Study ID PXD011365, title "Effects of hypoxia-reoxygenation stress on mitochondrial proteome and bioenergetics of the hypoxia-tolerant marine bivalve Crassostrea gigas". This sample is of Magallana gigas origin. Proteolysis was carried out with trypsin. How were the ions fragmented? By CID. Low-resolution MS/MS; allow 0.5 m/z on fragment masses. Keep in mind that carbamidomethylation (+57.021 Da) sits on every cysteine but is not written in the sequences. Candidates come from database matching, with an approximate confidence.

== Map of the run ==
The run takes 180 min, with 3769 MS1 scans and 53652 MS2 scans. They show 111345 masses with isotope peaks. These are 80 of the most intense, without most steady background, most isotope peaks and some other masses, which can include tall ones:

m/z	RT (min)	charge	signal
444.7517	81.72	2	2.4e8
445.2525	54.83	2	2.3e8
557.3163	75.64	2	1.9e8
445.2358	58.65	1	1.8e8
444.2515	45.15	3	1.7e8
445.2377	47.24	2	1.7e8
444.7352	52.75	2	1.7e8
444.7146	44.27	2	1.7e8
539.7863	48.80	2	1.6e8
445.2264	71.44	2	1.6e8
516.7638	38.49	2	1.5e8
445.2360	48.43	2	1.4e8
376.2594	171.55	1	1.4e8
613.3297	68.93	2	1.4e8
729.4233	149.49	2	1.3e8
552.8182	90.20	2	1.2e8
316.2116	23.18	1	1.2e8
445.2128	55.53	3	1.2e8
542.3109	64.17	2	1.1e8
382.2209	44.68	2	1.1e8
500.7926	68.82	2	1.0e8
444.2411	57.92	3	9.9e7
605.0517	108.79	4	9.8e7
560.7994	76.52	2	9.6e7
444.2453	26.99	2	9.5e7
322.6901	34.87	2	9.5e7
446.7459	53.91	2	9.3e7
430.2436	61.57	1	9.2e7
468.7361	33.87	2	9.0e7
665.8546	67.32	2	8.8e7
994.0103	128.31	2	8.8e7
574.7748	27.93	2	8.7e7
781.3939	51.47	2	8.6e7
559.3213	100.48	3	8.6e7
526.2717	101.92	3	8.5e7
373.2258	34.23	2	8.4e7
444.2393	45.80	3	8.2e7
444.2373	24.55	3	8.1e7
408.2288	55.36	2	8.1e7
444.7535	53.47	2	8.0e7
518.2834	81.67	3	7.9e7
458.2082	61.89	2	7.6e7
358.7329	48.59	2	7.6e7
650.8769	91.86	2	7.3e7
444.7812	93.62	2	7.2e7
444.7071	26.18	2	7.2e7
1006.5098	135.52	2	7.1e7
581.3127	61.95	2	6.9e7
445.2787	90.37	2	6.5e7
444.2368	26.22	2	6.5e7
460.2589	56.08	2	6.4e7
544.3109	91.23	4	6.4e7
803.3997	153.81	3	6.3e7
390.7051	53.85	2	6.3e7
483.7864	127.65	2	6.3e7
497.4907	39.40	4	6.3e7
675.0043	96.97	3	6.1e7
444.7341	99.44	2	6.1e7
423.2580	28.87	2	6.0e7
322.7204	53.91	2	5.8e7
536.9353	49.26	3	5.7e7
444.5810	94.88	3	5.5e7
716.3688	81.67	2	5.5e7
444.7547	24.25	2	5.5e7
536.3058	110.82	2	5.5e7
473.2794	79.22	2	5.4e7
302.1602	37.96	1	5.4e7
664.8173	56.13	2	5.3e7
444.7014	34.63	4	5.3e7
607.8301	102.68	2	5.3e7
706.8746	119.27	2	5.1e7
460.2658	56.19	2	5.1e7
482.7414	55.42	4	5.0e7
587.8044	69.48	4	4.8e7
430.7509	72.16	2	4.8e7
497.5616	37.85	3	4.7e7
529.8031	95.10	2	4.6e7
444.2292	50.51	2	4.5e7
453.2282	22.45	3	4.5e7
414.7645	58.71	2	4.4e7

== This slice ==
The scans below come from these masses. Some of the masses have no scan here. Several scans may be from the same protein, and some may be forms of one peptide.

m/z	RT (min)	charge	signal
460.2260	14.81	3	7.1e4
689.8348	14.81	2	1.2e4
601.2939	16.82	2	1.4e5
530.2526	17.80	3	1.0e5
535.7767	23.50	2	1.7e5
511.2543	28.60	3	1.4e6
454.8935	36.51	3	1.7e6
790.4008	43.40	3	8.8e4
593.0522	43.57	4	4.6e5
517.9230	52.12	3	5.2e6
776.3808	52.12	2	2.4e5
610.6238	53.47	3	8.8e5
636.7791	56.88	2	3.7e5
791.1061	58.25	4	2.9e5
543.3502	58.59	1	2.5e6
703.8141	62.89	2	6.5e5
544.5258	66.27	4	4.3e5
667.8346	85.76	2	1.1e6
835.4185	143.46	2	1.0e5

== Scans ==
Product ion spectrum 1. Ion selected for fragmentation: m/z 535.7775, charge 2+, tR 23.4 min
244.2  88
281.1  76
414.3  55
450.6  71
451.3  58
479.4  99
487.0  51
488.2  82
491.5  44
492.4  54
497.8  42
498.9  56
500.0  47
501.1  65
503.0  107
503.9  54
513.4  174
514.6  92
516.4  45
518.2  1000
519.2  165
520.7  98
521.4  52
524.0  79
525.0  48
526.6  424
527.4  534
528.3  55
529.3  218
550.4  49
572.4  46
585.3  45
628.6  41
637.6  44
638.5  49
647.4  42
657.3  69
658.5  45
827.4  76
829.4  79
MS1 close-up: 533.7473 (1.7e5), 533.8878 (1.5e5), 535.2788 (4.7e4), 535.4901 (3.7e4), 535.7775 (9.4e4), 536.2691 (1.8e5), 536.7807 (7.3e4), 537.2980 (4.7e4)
Peak labels:
244.2  y2
529.3  y5
657.3  y6
829.4  y8
479.4  y10(2+)
827.4  b9
281.1  b4-18
526.6  precursor-18(2+)
Sequences that fit:
1. LGAGDQPSTPK 99%

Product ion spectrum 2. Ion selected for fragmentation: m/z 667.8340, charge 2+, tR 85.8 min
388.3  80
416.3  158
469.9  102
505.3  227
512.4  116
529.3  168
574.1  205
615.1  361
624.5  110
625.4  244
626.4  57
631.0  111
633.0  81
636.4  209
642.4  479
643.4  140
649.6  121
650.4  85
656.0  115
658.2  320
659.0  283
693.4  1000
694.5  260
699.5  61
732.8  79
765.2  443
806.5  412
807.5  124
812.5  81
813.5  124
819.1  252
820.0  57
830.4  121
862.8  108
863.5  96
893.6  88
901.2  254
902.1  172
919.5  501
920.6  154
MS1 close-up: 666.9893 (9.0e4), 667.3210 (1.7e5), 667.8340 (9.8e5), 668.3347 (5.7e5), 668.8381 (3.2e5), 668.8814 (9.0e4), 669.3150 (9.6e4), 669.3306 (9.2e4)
Peak labels:
505.3  y5
636.4  y6
693.4  y7
806.5  y8
919.5  y9
416.3  b4
529.3  b5
642.4  b6
699.5  b7
830.4  b8
512.4  b5-17
625.4  b6-17
812.5  b8-18
813.5  b8-17
388.3  a4
624.5  y12(2+) or b6-18
626.4  b6-17 isotope
643.4  b6 isotope
694.5  y7 isotope
807.5  y8 isotope
920.6  y9 isotope
Sequences that fit:
1. SDNVLLGMN[+0.9840]GSVK 90%

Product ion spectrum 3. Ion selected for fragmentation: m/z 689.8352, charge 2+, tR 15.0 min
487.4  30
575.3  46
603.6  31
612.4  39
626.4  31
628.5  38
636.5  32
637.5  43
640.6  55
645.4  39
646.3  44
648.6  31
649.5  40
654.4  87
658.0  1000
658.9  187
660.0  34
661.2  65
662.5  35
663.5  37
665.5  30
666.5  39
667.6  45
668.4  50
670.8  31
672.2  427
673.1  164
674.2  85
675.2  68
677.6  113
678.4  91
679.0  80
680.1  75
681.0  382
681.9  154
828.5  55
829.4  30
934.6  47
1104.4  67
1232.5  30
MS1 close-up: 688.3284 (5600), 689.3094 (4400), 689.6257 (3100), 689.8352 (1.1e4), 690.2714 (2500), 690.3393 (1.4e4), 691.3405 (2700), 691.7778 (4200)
Peak labels:
612.4  b5
828.5  b7
1104.4  b9
1232.5  b10
681.0  precursor-18(2+)
829.4  b7 isotope
Sequences that fit:
1. VRDQLSEM[+15.9949]EQK 99%

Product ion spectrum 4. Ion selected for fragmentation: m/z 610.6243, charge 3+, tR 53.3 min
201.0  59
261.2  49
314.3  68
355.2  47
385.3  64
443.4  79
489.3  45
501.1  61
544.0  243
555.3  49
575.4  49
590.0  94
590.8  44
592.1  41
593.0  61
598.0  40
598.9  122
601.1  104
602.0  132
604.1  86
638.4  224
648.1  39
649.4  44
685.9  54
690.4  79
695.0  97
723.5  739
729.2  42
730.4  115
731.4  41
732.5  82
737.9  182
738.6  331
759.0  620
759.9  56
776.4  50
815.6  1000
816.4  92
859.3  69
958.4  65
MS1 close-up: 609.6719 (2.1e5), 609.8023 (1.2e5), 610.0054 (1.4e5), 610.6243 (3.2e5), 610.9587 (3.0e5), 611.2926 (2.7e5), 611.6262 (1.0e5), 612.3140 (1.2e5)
Peak labels:
501.1  y9(2+)
638.4  y11(2+)
695.0  y12(2+)
723.5  y13(2+)
759.0  y14(2+)
815.6  y15(2+)
544.0  y15(3+)
201.0  b2
314.3  b3
385.3  b4
Sequences that fit:
1. AELAGICDDPSEEKPAK 90%

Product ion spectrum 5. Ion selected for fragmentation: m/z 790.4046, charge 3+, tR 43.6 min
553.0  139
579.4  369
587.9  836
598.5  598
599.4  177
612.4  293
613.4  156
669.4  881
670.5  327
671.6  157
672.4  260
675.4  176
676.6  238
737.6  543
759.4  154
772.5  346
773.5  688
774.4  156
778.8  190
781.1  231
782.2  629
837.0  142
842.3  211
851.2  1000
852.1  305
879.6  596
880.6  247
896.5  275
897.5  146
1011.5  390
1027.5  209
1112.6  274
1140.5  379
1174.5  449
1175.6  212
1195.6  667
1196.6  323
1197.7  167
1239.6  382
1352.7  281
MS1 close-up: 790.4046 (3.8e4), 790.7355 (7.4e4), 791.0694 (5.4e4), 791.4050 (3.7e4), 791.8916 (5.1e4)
Peak labels:
612.4  y6
669.4  y7
896.5  y9
1027.5  y10
1195.6  y12
598.5  y12(2+)
1174.5  b12
587.9  b12(2+)
737.6  b15(2+)
851.2  b17(2+)
879.6  b18(2+)
759.4  a8
670.5  y7 isotope
897.5  y9 isotope
1175.6  b12 isotope
1196.6  y12 isotope
Sequences that fit:
1. KRPSGSSSSDNAPAMNIGPPTAVK 90%

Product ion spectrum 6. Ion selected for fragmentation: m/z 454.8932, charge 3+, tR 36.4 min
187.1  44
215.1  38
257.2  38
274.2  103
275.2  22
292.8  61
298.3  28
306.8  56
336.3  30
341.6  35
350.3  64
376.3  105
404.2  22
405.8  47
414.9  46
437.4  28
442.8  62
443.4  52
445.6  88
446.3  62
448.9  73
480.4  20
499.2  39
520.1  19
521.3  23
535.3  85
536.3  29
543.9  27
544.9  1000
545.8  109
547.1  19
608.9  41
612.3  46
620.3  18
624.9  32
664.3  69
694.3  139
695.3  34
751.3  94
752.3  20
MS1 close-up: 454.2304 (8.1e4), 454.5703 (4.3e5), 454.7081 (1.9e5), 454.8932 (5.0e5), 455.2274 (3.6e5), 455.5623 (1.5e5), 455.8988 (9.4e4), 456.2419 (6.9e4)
Peak labels:
404.2  y3
535.3  y4
664.3  y5
751.3  y6
376.3  y6(2+)
499.2  b4
612.3  b5
306.8  b5(2+)
350.3  b6(2+)
414.9  b7(2+)
544.9  b9(2+)
608.9  b10(2+)
257.2  y2-18
536.3  y4 isotope
752.3  y6 isotope
Sequences that fit:
1. VRDQLSEMEQK 99%

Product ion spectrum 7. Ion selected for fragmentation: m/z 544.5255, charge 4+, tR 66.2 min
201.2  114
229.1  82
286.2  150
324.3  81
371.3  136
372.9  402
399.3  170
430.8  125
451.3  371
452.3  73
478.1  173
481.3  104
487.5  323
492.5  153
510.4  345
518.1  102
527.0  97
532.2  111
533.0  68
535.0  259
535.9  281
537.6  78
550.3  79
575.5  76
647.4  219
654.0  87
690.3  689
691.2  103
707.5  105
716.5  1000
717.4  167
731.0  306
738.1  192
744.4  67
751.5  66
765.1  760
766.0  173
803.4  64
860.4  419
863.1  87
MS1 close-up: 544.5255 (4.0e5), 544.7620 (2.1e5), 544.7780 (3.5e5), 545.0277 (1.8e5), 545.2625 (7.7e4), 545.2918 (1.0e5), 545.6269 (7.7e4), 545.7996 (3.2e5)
Peak labels:
451.3  y3
550.3  y4
647.4  y5
324.3  y5(2+)
744.4  y6
372.9  y6(2+)
654.0  y11(2+)
738.1  y13(2+)
492.5  y13(3+)
716.5  b13(2+)
478.1  b13(3+)
765.1  b14(2+)
510.4  b14(3+)
863.1  b16(2+)
286.2  y2-18
532.2  y4-18
707.5  b13-18(2+)
452.3  y3 isotope
Sequences that fit:
1. SNEEKLPAPHNVDPPVFER 90%

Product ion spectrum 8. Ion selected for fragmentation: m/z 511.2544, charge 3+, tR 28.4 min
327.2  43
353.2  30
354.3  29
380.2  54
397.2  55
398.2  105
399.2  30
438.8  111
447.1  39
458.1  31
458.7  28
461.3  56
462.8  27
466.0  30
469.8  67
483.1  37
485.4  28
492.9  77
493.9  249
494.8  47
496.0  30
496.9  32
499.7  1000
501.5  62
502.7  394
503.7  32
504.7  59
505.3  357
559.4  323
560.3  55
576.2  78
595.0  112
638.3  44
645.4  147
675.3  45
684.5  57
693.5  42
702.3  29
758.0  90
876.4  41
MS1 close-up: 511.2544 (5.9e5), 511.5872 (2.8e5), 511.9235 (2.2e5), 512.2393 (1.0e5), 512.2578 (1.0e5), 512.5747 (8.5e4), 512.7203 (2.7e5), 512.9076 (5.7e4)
Peak labels:
576.2  y4
675.3  y5
876.4  y7
438.8  y7(2+)
502.7  y8(2+)
559.4  y9(2+)
595.0  y10(2+)
645.4  y11(2+)
702.3  y12(2+)
493.9  y8-18(2+)
327.2  b3-17
398.2  b4-17
505.3  precursor-18(3+)
399.2  b4-17 isotope
Sequences that fit:
1. QNTAIQSNVEYHK 99%

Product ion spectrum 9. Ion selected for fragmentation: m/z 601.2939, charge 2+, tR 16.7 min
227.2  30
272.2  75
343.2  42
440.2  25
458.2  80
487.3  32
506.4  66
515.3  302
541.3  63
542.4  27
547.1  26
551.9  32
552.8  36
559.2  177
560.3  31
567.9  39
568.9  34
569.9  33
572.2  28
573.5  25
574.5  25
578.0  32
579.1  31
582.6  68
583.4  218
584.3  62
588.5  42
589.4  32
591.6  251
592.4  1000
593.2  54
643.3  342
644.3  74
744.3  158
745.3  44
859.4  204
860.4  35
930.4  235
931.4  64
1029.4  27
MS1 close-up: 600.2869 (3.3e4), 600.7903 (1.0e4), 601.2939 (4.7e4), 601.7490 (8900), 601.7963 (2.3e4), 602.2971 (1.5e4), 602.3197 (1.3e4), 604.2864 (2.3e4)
Peak labels:
643.3  y5
744.3  y6
859.4  y7
930.4  y8
1029.4  y9
515.3  y9(2+)
272.2  b3
343.2  b4
458.2  b5
559.2  b6
440.2  b5-18
541.3  b6-18
592.4  precursor-18(2+)
542.4  b6-18 isotope
560.3  b6 isotope
644.3  y5 isotope
745.3  y6 isotope
860.4  y7 isotope
931.4  y8 isotope
Sequences that fit:
1. TAVADTPENQR 99%

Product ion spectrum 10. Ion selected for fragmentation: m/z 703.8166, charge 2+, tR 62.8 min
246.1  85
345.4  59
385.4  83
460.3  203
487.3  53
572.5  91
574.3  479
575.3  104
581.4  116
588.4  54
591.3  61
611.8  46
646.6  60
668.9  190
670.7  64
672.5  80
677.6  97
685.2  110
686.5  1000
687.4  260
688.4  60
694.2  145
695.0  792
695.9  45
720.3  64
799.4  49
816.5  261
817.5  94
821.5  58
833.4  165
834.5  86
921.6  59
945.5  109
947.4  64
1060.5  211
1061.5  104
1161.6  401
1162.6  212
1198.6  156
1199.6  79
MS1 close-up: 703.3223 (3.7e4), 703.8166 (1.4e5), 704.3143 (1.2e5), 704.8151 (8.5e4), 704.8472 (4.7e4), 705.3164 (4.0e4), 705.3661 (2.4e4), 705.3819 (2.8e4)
Peak labels:
345.4  y3
460.3  y4
574.3  y5
687.4  y6
816.5  y7
945.5  y8
1060.5  y9
1161.6  y10
581.4  y10(2+)
246.1  b2
591.3  b5
720.3  b6
833.4  b7
947.4  b8
799.4  y7-17
572.5  y10-18(2+)
695.0  precursor-18(2+)
575.3  y5 isotope
688.4  y6 isotope
817.5  y7 isotope
834.5  b7 isotope
1061.5  y9 isotope
1162.6  y10 isotope
Sequences that fit:
1. NMTDEEINN[+0.9840]GLR 90%

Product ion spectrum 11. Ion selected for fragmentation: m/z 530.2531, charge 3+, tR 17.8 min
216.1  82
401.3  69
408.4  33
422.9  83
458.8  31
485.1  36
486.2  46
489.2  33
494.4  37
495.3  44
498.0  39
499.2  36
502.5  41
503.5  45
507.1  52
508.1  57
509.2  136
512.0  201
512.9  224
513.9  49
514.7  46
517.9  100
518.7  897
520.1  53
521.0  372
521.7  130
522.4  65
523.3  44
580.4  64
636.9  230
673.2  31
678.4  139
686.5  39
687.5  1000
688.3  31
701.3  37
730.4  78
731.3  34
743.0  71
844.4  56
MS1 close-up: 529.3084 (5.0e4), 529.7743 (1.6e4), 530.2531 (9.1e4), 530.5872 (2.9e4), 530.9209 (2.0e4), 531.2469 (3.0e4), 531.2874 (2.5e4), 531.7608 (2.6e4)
Peak labels:
486.2  y4
686.5  y6
408.4  y7(2+)
580.4  y10(2+)
636.9  y11(2+)
687.5  y12(2+)
216.1  b2
678.4  y12-18(2+)
Sequences that fit:
1. SQTLNDDEAENKPK 99%

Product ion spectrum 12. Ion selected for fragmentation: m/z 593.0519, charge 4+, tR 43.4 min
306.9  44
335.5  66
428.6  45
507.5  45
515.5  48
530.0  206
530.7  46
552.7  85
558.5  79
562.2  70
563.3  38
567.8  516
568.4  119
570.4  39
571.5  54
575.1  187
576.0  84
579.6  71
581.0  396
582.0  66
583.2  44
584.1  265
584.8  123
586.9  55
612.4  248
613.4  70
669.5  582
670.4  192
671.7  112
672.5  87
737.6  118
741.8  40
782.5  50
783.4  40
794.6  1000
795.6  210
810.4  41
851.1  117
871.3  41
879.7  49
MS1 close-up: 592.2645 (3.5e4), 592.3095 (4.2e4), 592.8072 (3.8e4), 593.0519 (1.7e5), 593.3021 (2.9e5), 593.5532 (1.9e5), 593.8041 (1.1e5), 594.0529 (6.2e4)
The same neutral mass as scan 5, in a different charge state and at about the same time. Shared peaks include that scan's b15(2+), b17(2+), y6 and y7.
Peak labels:
515.5  y5
612.4  y6
306.9  y6(2+)
669.5  y7
335.5  y7(2+)
782.5  y8
552.7  b11(2+)
671.7  b14(2+)
737.6  b15(2+)
794.6  b16(2+)
530.0  b16(3+)
851.1  b17(2+)
567.8  b17(3+)
670.4  y7 isotope
Sequences that fit:
1. KRPSGSSSSDNAPAMNIGPPTAVK 90%

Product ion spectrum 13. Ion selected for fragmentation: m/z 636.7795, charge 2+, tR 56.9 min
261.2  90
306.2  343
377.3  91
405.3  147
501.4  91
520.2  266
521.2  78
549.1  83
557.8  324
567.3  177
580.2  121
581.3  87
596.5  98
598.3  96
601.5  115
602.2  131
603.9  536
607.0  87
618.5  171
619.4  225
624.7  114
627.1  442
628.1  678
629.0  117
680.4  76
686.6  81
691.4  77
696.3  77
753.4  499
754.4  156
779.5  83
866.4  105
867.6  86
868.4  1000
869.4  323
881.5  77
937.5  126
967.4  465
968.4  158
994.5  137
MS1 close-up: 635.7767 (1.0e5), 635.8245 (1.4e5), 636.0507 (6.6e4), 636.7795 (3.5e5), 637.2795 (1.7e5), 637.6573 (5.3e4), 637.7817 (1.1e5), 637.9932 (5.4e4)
Peak labels:
567.3  y4
696.3  y5
753.4  y6
868.4  y7
967.4  y8
557.8  y9(2+)
306.2  b3
405.3  b4
520.2  b5
377.3  a4 or y6(2+)
628.1  precursor-18(2+)
521.2  b5 isotope
754.4  y6 isotope
869.4  y7 isotope
968.4  y8 isotope
Sequences that fit:
1. TGFVDGENYDR 99%

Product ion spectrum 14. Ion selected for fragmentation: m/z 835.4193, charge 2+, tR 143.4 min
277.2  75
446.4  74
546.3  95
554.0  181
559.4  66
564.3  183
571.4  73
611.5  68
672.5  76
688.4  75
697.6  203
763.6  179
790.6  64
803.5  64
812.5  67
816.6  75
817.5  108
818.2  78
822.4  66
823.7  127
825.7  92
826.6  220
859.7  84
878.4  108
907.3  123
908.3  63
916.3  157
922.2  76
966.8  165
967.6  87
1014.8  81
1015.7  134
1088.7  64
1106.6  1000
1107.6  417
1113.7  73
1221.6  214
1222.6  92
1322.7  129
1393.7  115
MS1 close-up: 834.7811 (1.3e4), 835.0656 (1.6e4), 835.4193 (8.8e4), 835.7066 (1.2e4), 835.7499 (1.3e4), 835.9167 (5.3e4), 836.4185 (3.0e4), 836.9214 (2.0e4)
Peak labels:
446.4  y4
559.4  y5
763.6  y7
878.4  y8
1106.6  y10
554.0  y10(2+)
1221.6  y11
611.5  y11(2+)
1322.7  y12
1393.7  y13
697.6  y13(2+)
277.2  b2
564.3  b5
688.4  y6-18
1088.7  y10-18
546.3  b5-18
826.6  precursor-18(2+)
1107.6  y10 isotope
1222.6  y11 isotope
Sequences that fit:
1. YLATDPMDGFLGTLR 99%

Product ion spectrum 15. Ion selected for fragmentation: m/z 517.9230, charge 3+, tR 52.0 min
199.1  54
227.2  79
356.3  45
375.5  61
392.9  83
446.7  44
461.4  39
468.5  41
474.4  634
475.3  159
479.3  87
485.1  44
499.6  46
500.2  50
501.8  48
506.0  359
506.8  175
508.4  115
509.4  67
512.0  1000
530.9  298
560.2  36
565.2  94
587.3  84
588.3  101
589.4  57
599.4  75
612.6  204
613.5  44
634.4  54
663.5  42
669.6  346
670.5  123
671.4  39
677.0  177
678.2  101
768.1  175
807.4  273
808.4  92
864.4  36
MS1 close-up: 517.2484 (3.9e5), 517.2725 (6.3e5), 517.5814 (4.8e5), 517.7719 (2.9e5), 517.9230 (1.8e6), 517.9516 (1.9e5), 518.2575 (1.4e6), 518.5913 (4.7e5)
Peak labels:
375.5  y3
599.4  y5
392.9  y7(2+)
474.4  y8(2+)
530.9  y9(2+)
612.6  y10(2+)
677.0  y11(2+)
587.3  b5-18
588.3  b5-17
864.4  b7-18
468.5  b8-18(2+)
Sequences that fit:
1. QAEYIYNASHSIR 99%

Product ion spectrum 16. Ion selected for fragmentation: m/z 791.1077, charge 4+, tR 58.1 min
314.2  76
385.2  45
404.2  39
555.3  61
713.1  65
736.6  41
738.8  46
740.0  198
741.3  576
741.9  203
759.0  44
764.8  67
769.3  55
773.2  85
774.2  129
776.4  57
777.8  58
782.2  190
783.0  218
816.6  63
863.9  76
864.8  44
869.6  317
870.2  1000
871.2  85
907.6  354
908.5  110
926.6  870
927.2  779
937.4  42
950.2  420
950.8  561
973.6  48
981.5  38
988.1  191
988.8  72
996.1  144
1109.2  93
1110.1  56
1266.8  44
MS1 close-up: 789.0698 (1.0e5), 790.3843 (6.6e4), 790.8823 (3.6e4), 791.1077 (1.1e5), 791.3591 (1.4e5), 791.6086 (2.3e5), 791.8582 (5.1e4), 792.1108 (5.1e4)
Relative to scan 4, this peptide measures about 1331.55 Da heavier. Recurring here: scan 4's b3 and b4. Shifted by that mass, divided by the ion's charge: scan 4's y15(3+) to 988.1 (y28(3+) here).
Peak labels:
1109.2  y21(2+)
816.6  y23(3+)
869.6  y24(3+)
926.6  y26(3+)
950.2  y27(3+)
988.1  y28(3+)
314.2  b3
385.2  b4
555.3  b6
740.0  y14(2+) or y21(3+)
907.6  y9 or y25(3+)
Sequences that fit:
1. AELAGICDDPSEEKPAKENEASSAEN[+0.9840]GDVK 70%

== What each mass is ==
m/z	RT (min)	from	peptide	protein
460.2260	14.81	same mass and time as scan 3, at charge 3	VRDQLSEM[+15.9949]EQK	LIM and SH3 domain protein Lasp (K1QNP7)
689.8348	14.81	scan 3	VRDQLSEM[+15.9949]EQK	LIM and SH3 domain protein Lasp (K1QNP7)
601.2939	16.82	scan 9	TAVADTPENQR	LIM and SH3 domain protein Lasp (K1QNP7)
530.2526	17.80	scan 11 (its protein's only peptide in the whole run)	SQTLNDDEAENKPK	Immunoglobulin-binding protein 1 (A0A8W8NQ51) (rests on one peptide)
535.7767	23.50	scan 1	LGAGDQPSTPK	PDZ and LIM domain protein 5 (K1PQ23)
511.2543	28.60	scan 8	QNTAIQSNVEYHK	LIM and SH3 domain protein Lasp (K1QNP7)
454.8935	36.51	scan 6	VRDQLSEMEQK	LIM and SH3 domain protein Lasp (K1QNP7)
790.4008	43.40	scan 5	KRPSGSSSSDNAPAMNIGPPTAVK	non-specific serine/threonine protein kinase (A0A8W8LQI9)
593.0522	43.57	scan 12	KRPSGSSSSDNAPAMNIGPPTAVK	non-specific serine/threonine protein kinase (A0A8W8LQI9)
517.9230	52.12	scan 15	QAEYIYNASHSIR	XK-related protein (A0A8W8HPN9)
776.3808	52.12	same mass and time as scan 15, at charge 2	QAEYIYNASHSIR	XK-related protein (A0A8W8HPN9)
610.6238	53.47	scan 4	AELAGICDDPSEEKPAK	XK-related protein (A0A8W8HPN9)
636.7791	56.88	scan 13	TGFVDGENYDR	Methyltransferase type 11 domain-containing protein (A0A8W8J5X7)
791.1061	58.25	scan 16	AELAGICDDPSEEKPAKENEASSAEN[+0.9840]GDVK (uncertain)	XK-related protein (A0A8W8HPN9), if the peptide is right
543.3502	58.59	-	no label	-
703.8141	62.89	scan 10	NMTDEEINN[+0.9840]GLR	non-specific serine/threonine protein kinase (A0A8W8LQI9)
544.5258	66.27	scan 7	SNEEKLPAPHNVDPPVFER	non-specific serine/threonine protein kinase (A0A8W8LQI9)
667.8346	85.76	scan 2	SDNVLLGMN[+0.9840]GSVK	non-specific serine/threonine protein kinase (A0A8W8LQI9)
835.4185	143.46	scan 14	YLATDPMDGFLGTLR	Methyltransferase type 11 domain-containing protein (A0A8W8J5X7)

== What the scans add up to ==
- Scans 2, 5, 7, 10 and 12: 4 peptides of non-specific serine/threonine protein kinase (A0A8W8LQI9, Magallana gigas). These scans cover residues 83-106, 195-213, 255-266 and 403-415 of its 554 residues.
- Scans 3, 6, 8 and 9: 3 peptides of LIM and SH3 domain protein Lasp (CGI_10024066, K1QNP7, Magallana gigas). These scans cover residues 63-73 and 216-239 of its 433 residues.
- Scans 4 and 15: 2 peptides of XK-related protein (A0A8W8HPN9, Magallana gigas). These scans cover residues 255-267 and 413-429 of its 586 residues. Scan 16 may belong here too.
- Scans 13 and 14: 2 peptides of Methyltransferase type 11 domain-containing protein (A0A8W8J5X7, Magallana gigas). These scans cover residues 11-21 and 79-93 of its 272 residues.